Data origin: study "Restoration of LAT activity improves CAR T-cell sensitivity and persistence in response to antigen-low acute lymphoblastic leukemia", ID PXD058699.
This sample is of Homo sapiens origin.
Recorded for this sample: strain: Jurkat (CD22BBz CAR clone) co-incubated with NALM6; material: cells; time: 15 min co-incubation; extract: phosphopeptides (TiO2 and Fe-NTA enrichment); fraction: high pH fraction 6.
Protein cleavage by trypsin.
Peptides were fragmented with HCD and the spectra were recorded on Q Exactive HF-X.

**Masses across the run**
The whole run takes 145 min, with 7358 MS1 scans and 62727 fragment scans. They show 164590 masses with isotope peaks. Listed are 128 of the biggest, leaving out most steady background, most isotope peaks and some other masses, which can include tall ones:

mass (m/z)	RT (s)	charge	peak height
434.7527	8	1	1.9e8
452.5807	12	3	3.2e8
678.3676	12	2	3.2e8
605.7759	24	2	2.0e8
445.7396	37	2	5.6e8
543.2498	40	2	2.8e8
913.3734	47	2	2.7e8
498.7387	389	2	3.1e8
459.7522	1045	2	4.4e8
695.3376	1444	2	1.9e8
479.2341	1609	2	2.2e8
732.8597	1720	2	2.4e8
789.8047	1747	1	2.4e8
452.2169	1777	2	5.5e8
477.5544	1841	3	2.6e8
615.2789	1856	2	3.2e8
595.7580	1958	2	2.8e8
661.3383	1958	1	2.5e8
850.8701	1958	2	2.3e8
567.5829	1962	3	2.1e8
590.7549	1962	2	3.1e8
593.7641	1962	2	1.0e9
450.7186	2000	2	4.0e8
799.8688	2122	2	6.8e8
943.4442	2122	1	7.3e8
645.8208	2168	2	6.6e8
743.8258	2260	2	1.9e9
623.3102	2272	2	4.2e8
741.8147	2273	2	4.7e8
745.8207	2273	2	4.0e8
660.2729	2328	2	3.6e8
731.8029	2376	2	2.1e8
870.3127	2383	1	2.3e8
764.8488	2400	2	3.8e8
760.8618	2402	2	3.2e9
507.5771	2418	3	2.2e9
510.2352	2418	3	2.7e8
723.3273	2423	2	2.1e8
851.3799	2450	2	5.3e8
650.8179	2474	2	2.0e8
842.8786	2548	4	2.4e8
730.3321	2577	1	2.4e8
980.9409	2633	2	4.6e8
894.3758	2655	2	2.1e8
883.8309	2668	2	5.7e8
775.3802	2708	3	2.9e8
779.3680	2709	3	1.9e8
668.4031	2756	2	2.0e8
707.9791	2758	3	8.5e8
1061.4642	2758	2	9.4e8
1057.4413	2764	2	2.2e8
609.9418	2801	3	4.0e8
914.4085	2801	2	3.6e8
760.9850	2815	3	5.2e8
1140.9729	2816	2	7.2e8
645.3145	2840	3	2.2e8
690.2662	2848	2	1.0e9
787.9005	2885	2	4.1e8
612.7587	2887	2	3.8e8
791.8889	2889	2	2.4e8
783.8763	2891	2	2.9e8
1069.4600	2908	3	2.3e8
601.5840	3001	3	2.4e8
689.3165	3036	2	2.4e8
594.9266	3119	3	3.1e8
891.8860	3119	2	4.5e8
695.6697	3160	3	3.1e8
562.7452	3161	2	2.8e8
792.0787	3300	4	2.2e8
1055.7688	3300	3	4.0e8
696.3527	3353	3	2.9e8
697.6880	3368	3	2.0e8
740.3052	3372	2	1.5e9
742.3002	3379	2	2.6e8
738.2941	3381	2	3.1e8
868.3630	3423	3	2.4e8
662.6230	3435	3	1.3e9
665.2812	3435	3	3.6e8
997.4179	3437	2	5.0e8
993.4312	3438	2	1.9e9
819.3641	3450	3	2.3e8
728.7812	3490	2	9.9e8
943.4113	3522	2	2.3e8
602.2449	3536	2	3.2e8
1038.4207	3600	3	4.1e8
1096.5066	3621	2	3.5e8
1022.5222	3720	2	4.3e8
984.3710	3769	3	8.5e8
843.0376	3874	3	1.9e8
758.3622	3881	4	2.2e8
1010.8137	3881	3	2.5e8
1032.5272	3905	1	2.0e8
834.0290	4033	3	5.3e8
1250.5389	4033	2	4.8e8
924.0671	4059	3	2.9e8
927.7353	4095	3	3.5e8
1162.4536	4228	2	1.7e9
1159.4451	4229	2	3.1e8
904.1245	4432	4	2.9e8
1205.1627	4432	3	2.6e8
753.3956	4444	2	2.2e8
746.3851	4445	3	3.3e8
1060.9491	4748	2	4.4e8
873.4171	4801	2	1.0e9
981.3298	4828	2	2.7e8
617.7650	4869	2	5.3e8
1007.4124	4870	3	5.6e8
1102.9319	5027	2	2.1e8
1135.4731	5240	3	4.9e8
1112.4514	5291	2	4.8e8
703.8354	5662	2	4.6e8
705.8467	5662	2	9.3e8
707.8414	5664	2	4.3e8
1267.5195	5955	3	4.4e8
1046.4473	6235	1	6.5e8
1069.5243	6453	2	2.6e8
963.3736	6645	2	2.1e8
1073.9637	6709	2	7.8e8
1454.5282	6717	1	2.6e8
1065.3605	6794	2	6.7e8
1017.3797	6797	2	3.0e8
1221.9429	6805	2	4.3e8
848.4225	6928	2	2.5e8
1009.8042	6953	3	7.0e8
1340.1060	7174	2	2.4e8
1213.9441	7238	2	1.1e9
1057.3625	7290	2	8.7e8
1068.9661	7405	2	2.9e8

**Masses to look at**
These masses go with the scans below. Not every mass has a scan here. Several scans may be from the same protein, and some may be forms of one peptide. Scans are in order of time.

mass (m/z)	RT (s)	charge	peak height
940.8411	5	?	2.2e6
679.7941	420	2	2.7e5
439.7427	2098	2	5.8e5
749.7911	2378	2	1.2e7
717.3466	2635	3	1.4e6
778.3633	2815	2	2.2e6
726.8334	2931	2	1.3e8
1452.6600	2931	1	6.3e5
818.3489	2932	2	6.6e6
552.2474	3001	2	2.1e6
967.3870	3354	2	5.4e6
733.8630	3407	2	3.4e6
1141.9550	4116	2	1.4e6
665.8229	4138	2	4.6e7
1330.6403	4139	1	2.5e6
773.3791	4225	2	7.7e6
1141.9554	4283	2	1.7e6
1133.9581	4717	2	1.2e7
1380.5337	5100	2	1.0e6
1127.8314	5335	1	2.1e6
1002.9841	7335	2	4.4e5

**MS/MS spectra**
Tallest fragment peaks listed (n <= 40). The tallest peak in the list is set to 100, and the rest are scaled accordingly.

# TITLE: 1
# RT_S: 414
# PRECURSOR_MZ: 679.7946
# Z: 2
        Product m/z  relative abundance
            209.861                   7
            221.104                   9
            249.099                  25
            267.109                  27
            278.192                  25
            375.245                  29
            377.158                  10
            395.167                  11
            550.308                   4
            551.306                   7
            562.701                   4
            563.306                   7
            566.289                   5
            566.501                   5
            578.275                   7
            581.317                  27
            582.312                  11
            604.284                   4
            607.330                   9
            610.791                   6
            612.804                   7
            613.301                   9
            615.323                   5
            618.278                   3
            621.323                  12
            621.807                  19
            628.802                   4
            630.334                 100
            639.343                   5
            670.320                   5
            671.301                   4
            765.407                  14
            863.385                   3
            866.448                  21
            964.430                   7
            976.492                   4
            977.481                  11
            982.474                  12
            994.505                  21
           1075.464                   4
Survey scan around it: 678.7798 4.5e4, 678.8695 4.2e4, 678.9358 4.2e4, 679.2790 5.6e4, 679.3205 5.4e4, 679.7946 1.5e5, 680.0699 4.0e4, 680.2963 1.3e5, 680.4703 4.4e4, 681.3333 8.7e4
What each peak is: y3 375.245, b2 267.109, b2-18 249.099, y2 278.192, y8-98 866.448, y9-98 994.505, y7-98 765.407, b3 395.167, b3-18 377.158, y5-98 607.330, y8 964.430, y10-98^2 566.289, y9-17 1075.464
Hits:
* EHQTSAYS(ph)PPR(+6) (good, 95%)

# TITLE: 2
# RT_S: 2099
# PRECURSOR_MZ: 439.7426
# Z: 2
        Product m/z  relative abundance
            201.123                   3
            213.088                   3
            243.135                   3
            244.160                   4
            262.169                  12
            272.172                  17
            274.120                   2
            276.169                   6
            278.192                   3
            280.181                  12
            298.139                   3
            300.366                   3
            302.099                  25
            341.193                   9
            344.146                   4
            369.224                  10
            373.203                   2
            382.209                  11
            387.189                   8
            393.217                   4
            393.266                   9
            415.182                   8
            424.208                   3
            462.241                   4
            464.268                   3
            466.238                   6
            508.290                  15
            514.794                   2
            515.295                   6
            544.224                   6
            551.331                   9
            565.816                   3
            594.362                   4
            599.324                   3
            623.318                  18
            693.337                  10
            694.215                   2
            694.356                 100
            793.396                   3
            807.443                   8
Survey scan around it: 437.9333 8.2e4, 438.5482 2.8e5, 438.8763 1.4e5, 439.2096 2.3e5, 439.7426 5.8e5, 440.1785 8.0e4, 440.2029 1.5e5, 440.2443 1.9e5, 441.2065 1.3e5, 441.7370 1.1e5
What each peak is: y6 694.356, int. ADD 302.099, y5 623.318, y4 508.290, y2-18 262.169, y2 280.181, y3 393.266, int. LADD 415.182, y7 807.443, int. DDL 344.146, int. LE 243.135
Hits:
* ALADDLEK(+4) (firm, 99%)

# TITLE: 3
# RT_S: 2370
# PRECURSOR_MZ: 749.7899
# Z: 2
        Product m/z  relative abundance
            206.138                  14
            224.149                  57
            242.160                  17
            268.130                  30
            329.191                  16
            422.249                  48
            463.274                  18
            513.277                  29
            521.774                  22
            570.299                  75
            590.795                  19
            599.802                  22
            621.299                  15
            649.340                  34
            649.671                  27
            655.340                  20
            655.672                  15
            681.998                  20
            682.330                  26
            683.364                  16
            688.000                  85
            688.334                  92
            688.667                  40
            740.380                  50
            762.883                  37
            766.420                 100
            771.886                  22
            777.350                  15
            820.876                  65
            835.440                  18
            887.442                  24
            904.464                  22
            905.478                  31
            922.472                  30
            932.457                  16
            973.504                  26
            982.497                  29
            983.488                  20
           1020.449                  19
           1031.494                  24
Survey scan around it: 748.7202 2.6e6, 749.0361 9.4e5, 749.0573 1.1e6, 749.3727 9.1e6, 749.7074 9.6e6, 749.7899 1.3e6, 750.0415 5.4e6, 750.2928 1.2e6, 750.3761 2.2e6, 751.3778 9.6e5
What each peak is: y8-98 740.380, y10-98 982.497, y5-98 463.274, y7-98 683.364
Hits:
* DGMDNQGGYGS(ph)VGR(+6) (tentative, 50%)

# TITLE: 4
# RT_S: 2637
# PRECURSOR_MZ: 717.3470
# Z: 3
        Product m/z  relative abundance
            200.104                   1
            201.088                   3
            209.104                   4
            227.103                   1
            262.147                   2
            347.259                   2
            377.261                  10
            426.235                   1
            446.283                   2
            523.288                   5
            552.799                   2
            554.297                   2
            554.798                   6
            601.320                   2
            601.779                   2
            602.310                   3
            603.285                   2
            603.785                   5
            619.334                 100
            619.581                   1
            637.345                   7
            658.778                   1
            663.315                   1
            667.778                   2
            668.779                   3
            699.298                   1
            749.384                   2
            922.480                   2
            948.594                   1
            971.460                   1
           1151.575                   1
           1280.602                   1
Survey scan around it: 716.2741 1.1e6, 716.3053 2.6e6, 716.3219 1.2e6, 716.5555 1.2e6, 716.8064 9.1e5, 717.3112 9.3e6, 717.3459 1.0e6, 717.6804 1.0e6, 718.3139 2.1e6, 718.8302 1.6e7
What each peak is: none
Hits: unassigned

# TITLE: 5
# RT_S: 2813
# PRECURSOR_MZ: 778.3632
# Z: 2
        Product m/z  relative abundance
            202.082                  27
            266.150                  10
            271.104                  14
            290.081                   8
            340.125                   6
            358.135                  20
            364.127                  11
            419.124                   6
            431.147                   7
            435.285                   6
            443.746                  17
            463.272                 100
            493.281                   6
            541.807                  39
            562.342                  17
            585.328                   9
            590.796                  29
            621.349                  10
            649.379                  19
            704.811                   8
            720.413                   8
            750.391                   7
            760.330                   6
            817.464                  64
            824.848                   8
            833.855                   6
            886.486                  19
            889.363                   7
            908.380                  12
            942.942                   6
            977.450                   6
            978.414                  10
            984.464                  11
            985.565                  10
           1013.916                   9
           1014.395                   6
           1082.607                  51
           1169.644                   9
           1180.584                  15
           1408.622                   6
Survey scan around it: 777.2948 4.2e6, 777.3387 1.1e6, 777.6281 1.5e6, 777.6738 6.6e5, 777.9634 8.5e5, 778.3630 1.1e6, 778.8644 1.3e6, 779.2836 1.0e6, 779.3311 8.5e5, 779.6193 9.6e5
What each peak is: y4 463.272, y8 817.464, y11-98 1082.607, y11-98^2 541.807, y11^2 590.796, b2 202.082, b4-18 358.135, y9-98 886.486, y6 649.379, y9-98^2 443.746, y5 562.342, y11 1180.584, b3-18 271.104, y9 984.464, int. PVS(ph) 364.127, y12-98^2 585.328, y12-98 1169.644, y7 720.413, y10-98^2 493.281
Hits:
* NSSSPVS(ph)PASVPGQR(+6) (firm, 99%)

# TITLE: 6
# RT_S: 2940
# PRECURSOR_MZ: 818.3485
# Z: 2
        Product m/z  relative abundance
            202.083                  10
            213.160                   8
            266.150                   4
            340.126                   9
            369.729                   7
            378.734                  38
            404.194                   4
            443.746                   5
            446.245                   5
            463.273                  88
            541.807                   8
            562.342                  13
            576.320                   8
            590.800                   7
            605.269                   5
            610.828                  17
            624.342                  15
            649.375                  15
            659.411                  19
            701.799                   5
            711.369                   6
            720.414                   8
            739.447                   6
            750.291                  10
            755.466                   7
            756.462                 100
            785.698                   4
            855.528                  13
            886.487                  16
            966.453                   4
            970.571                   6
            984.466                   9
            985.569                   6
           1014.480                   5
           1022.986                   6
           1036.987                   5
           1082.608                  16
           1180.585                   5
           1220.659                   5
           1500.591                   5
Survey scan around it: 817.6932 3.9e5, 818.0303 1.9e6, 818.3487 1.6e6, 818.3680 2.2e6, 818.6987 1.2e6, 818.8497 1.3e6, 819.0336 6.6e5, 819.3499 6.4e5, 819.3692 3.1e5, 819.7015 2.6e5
Against scan 5, this peptide measures about 79.97 Da heavier. Shared peaks include scan 5's b2, y4, y5, y6, y7, y9, y11 and y11^2.
What each peak is: y4 463.273, y9-98 886.487, y11-98 1082.608, y6 649.375, y5 562.342, b2 202.083, y9 984.466, y7 720.414, y11-98^2 541.807, y11^2 590.800, y11 1180.585, y4-17 446.245, y9-98^2 443.746, y9-18 966.453
Hits:
* NSSS(ph)PVS(ph)PASVPGQR(+6) (fair, 80%)
* NSS(ph)SPVS(ph)PASVPGQR(+6) (speculative, 15%)
The fragments leave the site open.

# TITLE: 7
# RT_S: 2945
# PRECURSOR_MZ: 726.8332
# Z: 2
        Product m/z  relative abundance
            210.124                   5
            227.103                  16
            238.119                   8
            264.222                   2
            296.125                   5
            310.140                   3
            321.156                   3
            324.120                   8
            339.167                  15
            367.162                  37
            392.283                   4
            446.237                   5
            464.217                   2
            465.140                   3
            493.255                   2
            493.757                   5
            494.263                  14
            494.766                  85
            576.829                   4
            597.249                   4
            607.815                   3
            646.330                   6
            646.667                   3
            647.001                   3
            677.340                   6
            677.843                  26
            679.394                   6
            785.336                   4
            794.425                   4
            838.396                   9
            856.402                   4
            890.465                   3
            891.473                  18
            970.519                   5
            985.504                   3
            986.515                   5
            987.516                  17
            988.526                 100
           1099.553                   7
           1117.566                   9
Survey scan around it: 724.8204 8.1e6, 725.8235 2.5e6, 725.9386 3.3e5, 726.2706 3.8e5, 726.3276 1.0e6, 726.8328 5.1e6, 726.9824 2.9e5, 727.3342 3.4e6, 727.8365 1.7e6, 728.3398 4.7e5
What each peak is: y10 988.526, y10^2 494.766, b4-98 367.162, parent-98^2 677.843, y9 891.473, int. PE 227.103, y11 1117.566, b3-98 238.119, y11-18 1099.553, y7 679.394, y9^2 446.237, y10-18 970.519, int. PPDSAE 597.249, y8 794.425, y4 392.283, y12^2 607.815, b4 465.140, int. PPD 310.140, y2 264.222, b5-98 464.217
Hits:
* AS(ph)PEPPDSAEGALK(+4) (firm, 99%)

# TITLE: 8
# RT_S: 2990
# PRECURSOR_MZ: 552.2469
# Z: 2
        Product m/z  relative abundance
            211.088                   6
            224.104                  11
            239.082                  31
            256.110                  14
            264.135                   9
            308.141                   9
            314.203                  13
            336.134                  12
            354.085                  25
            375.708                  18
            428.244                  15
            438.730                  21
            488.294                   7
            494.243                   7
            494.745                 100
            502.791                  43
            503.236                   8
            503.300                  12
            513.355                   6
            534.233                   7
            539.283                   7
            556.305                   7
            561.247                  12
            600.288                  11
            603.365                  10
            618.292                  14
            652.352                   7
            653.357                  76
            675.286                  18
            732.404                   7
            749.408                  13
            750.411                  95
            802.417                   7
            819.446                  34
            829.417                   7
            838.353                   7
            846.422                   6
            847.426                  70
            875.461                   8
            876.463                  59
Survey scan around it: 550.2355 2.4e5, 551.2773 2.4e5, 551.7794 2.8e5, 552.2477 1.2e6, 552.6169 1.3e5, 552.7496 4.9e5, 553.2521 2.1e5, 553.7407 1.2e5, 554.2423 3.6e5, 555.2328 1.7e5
What each peak is: y6 750.411, y5 653.357, b2 354.085, y6^2 375.708, y3 428.244, b2-98 256.110, y2 314.203, y4-17 539.283, y4 556.305
Hits:
* WS(ph)PPQNYK(+4) (firm, 99%)

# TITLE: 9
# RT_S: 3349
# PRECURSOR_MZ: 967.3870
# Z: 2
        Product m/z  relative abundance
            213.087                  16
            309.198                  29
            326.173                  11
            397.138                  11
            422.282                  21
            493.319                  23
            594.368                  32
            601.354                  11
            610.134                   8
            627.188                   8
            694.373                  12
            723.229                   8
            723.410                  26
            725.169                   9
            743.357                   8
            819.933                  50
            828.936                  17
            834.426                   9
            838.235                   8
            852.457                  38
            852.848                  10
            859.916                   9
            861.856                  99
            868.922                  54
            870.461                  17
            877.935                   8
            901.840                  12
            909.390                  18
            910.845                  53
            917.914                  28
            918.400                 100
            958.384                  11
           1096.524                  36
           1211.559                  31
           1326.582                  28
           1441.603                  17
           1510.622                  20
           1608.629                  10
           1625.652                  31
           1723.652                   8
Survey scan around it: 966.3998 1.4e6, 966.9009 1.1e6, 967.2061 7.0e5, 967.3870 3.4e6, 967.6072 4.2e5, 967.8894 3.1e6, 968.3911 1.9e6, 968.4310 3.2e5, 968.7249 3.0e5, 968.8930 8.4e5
What each peak is: parent-98^2 918.400, y15-98^2 861.856, y15^2 910.845, y7 852.457, y9 1096.524, y5 594.368, y10 1211.559, y14-98 1625.652, y2 309.198, y11 1326.582, y6 723.410, y4 493.319, y3 422.282, y13-98 1510.622, y12 1441.603, int. PD 213.087, y15-18^2 901.840, b3 326.173, parent-18^2 958.384, int. PDS(ph)DDD 725.169, y14 1723.652, b6 723.229
Hits:
* LPDS(ph)DDDEDEETAIQR(+6) (firm, 99%)

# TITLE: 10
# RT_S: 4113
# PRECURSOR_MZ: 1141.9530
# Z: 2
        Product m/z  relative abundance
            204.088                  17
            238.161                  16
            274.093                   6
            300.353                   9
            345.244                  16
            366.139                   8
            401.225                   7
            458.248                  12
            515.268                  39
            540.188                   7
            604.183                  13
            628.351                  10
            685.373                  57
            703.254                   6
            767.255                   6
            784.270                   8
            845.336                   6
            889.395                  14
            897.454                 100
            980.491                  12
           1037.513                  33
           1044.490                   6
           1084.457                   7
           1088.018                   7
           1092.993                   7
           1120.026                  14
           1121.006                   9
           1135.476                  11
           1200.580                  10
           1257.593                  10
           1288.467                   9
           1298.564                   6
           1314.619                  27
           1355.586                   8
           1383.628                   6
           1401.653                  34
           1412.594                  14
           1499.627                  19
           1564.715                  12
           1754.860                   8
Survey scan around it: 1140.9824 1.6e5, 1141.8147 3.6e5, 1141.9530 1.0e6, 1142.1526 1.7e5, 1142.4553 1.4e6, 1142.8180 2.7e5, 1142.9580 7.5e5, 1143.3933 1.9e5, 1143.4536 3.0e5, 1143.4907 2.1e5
What each peak is: y9 897.454, y7 685.373, y5 515.268, y15-98 1401.653, y11-98 1037.513, y14-98 1314.619, y15 1499.627, y2 238.161, y14 1412.594, b6-17 604.183, y10-98 980.491, y16-98 1564.715, y4 458.248, y11 1135.476, y12-98 1200.580, y13-98 1257.593, y6 628.351, b13-98 1288.467, y13 1355.586, b7 784.270, y3 401.225, b7-17 767.255, y12 1298.564
Hits:
* MGM(ox)GNNYSGGYGT(ph)PDGLGGYGR(+6) (fair, 70%)
* M(ox)GMGNNYSGGYGT(ph)PDGLGGYGR(+6) (speculative, 30%)
The fragments leave the site open.

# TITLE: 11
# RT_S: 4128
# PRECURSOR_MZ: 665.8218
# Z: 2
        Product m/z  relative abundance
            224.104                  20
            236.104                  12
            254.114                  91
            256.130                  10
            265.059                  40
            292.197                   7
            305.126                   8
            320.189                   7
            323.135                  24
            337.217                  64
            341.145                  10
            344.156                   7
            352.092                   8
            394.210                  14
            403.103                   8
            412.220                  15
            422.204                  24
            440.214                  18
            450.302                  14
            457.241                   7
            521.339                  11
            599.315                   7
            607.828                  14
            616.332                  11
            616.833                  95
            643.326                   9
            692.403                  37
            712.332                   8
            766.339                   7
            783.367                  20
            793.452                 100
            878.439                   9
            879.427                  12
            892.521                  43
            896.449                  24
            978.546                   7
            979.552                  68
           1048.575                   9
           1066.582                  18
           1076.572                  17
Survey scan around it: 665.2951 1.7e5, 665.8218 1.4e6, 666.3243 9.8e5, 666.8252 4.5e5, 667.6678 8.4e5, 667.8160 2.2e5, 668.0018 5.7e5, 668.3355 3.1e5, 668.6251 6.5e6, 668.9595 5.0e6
What each peak is: y7 793.452, parent-98^2 616.833, b3-98 254.114, y9 979.552, y2 337.217, y8 892.521, b2 265.059, y6 692.403, b10-98 896.449, b9-98 783.367, y10 1066.582, b5-98 440.214, y3 450.302, y4 521.339, b4-98 341.145, y10-18 1048.575, b8-98 712.332, b3 352.092, int. TGNA 344.156, y2-17 320.189
Hits:
* S(ph)PSSVTGNALWK(+4) (firm, 99%)

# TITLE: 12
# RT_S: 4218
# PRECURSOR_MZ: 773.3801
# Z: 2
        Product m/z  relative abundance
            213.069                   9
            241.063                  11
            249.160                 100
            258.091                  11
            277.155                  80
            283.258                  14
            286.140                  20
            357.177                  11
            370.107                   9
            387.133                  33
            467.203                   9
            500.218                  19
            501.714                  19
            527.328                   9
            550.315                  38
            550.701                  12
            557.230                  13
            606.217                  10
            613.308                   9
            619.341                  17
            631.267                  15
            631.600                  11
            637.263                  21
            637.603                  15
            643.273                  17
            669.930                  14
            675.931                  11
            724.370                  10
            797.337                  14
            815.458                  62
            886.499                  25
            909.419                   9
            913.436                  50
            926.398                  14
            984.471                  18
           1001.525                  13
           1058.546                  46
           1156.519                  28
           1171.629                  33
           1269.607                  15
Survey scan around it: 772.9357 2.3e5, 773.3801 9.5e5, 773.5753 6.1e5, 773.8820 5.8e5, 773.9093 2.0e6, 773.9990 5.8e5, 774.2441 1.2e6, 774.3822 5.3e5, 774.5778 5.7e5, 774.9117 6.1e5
What each peak is: a2 249.160, b2 277.155, y8-98 815.458, y8 913.436, y11-98 1058.546, y5 550.315, y12-98 1171.629, y11 1156.519, y9-98 886.499, int. LGD 286.140, y9 984.471, y6-98 619.341, y12 1269.607, y10-98 1001.525, int. LGDA 357.177
Hits:
* YLLGDAPVS(ph)PSSQK(+4) (firm, 99%)

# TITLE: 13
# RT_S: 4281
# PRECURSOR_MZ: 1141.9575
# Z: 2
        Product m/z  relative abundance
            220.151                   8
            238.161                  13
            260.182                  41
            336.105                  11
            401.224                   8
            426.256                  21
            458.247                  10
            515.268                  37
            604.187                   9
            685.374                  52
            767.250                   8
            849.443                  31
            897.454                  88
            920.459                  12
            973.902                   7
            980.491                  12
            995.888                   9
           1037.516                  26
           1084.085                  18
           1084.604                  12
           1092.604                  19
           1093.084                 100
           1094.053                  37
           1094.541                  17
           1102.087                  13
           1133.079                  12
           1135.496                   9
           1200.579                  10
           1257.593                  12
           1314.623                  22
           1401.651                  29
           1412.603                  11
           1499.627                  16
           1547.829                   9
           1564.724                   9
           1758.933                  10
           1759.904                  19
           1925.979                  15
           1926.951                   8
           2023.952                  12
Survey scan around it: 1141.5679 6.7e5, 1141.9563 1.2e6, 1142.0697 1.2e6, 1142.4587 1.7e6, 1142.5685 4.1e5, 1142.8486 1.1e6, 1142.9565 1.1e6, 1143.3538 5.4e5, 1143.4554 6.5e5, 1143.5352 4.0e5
What each peak is: y9 897.454, y7 685.374, y5 515.268, y15-98 1401.651, y11-98 1037.516, y14-98 1314.623, y15 1499.627, y2 238.161, y10-98 980.491, y13-98 1257.593, y14 1412.603, b3 336.105, y4 458.247, y12-98 1200.579, y11 1135.496, y16-98 1564.724, b6-17 604.187, y2-18 220.151, b7-17 767.250, y3 401.224
Hits:
* MGM(ox)GNNYSGGYGT(ph)PDGLGGYGR(+6) (tentative, 60%)
* M(ox)GMGNNYSGGYGT(ph)PDGLGGYGR(+6) (speculative, 35%)
The fragments leave the site open.

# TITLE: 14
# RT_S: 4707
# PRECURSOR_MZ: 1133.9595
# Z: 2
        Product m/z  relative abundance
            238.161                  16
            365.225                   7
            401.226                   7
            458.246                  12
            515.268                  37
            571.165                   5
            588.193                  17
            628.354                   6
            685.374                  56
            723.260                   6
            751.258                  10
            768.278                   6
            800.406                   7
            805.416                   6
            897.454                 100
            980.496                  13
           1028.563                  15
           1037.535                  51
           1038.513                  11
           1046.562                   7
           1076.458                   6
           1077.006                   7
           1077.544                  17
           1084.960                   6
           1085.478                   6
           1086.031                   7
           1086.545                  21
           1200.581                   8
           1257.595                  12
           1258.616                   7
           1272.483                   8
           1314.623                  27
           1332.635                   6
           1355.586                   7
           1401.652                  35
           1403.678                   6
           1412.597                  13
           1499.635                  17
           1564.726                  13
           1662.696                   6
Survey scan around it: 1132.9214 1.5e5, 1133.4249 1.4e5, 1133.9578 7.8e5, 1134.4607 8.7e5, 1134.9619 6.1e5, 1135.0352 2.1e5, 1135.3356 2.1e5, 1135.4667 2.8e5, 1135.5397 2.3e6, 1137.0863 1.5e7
What each peak is: y9 897.454, y7 685.374, y5 515.268, y15-98 1401.652, y14-98 1314.623, b6-17 588.193, y15 1499.635, y2 238.161, y10-98 980.496, y14 1412.597, y16-98 1564.726, y13-98 1257.595, y4 458.246, b7-17 751.258, y12-98 1200.581, b13-98 1272.483, y8 800.406, y13 1355.586, y3 401.226, y6 628.354, y16 1662.696, parent-98^2 1084.960, b7 768.278
Hits:
* MGMGNNYSGGYGT(ph)PDGLGGYGR(+6) (firm, 99%)

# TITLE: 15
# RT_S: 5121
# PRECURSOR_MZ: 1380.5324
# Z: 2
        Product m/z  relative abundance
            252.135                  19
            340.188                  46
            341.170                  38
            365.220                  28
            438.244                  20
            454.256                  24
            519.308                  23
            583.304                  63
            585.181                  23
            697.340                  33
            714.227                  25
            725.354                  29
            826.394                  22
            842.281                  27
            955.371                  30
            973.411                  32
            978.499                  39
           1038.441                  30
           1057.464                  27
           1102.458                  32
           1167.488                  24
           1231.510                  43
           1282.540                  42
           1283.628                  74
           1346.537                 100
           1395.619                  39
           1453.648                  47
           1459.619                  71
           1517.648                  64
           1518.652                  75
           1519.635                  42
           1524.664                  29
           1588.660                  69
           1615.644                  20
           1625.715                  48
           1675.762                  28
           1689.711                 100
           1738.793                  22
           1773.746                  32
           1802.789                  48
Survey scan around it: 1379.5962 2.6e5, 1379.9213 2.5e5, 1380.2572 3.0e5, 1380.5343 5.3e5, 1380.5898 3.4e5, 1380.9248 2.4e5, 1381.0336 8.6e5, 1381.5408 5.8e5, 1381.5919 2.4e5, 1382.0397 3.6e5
What each peak is: y13 1689.711, y10 1346.537, y11 1459.619, y12 1588.660, y4 583.304, y13-64 1625.715, y14 1802.789, y9 1231.510, y10-64 1282.540, y11-64 1395.619, y2 341.170, y5 697.340, y7 973.411, y8 1102.458, y12-64 1524.664, y3 454.256, y6 826.394, y14-64 1738.793
Hits:
* SSS(ph)DDEEQLTELDEEM(ox)ENEIC(cam)R(+6) (speculative, 35%)
* SS(ph)SDDEEQLTELDEEM(ox)ENEIC(cam)R(+6) (speculative, 30%)
* S(ph)SSDDEEQLTELDEEM(ox)ENEIC(cam)R(+6) (speculative, 30%)
The fragments leave the site open.

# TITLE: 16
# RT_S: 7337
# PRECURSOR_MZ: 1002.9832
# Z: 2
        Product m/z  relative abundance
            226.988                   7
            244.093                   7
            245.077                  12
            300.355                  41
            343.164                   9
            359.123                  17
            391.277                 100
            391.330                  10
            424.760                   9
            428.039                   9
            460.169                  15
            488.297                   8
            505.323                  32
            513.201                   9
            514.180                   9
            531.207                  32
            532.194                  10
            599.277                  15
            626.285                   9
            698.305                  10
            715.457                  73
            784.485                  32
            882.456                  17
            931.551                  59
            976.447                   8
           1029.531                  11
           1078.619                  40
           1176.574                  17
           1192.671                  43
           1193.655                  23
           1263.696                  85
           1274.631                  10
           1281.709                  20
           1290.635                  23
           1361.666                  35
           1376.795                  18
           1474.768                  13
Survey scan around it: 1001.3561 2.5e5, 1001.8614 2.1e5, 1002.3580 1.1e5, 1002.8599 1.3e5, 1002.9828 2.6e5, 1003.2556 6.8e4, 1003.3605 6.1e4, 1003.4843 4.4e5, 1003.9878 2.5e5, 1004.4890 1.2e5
What each peak is: y3 391.277, y11-98 1263.696, y6 715.457, y8-98 931.551, y10-98 1192.671, y9-98 1078.619, y11 1361.666, b5 531.207, y7-98 784.485, y4 505.323, y10 1290.635, y12-98 1376.795, y7 882.456, int. END 359.123, y9 1176.574, int. TEND 460.169, y12 1474.768, y8 1029.531, b7-17 698.305, int. NDI 343.164, b6-18 626.285, b5-18 513.201, b5-17 514.180, y4-17 488.297, b9 976.447, int. EN 244.093
Hits:
* ATENDIANFFS(ph)PLNPIR(+6) (firm, 99%)

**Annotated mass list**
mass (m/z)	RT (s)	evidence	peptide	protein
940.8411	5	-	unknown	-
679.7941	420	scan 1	EHQTSAYS(ph)PPR(+6)	ZFYVE19
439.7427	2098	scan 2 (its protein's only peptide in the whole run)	ALADDLEK(+4)	SAAL1 (rests on one peptide)
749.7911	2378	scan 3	DGMDNQGGYGS(ph)VGR(+6) (uncertain)	HNRNPH3, if the peptide is right
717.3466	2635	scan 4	unknown	-
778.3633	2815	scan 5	NSSSPVS(ph)PASVPGQR(+6)	IRF2BPL
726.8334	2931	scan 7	AS(ph)PEPPDSAEGALK(+4)	IRF2BPL
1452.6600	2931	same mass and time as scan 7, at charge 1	AS(ph)PEPPDSAEGALK(+4)	IRF2BPL
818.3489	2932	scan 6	NSSS(ph)PVS(ph)PASVPGQR(+6) (site uncertain)	IRF2BPL
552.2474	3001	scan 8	WS(ph)PPQNYK(+4)	ZFYVE19
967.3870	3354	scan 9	LPDS(ph)DDDEDEETAIQR(+6)	ZFYVE19
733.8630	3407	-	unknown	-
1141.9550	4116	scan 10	MGM(ox)GNNYSGGYGT(ph)PDGLGGYGR(+6) (site uncertain)	HNRNPH3
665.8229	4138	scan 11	S(ph)PSSVTGNALWK(+4)	TERF2IP
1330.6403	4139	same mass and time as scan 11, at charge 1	S(ph)PSSVTGNALWK(+4)	TERF2IP
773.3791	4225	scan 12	YLLGDAPVS(ph)PSSQK(+4)	TERF2IP
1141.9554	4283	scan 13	MGM(ox)GNNYSGGYGT(ph)PDGLGGYGR(+6) (site uncertain)	HNRNPH3
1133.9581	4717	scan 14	MGMGNNYSGGYGT(ph)PDGLGGYGR(+6)	HNRNPH3
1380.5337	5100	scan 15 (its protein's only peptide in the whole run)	SSS(ph)DDEEQLTELDEEM(ox)ENEIC(cam)R(+6) (site uncertain)	SAAL1 (rests on one peptide)
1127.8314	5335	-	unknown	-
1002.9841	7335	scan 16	ATENDIANFFS(ph)PLNPIR(+6)	HNRNPH3

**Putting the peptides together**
- Scans 1, 8 and 9: 3 peptides of Abscission/NoCut checkpoint regulator (ZFYVE19, Q96K21). These scans cover residues 143-150, 351-366 and 456-466 of its 471 residues.
- Scans 2 and 15: 2 peptides of Protein SAAL1 (SAAL1, Q96ER3). These scans cover residues 54-75 and 458-465 of its 474 residues.
- Scans 5, 6 and 7: 2 peptides of Probable E3 ubiquitin-protein ligase IRF2BPL (IRF2BPL, Q9H1B7). These scans cover residues 546-559 and 656-670 of its 796 residues.
- Scans 10, 13, 14 and 16: 2 peptides of Heterogeneous nuclear ribonucleoprotein H3 (HNRNPH3, P31942). These scans cover residues 206-222 and 302-323 of its 346 residues. Scan 3 may belong here too.
- Scans 11 and 12: 2 peptides of Telomeric repeat-binding factor 2-interacting protein 1 (TERF2IP, Q9NYB0). These scans cover residues 154-165 and 195-208 of its 399 residues.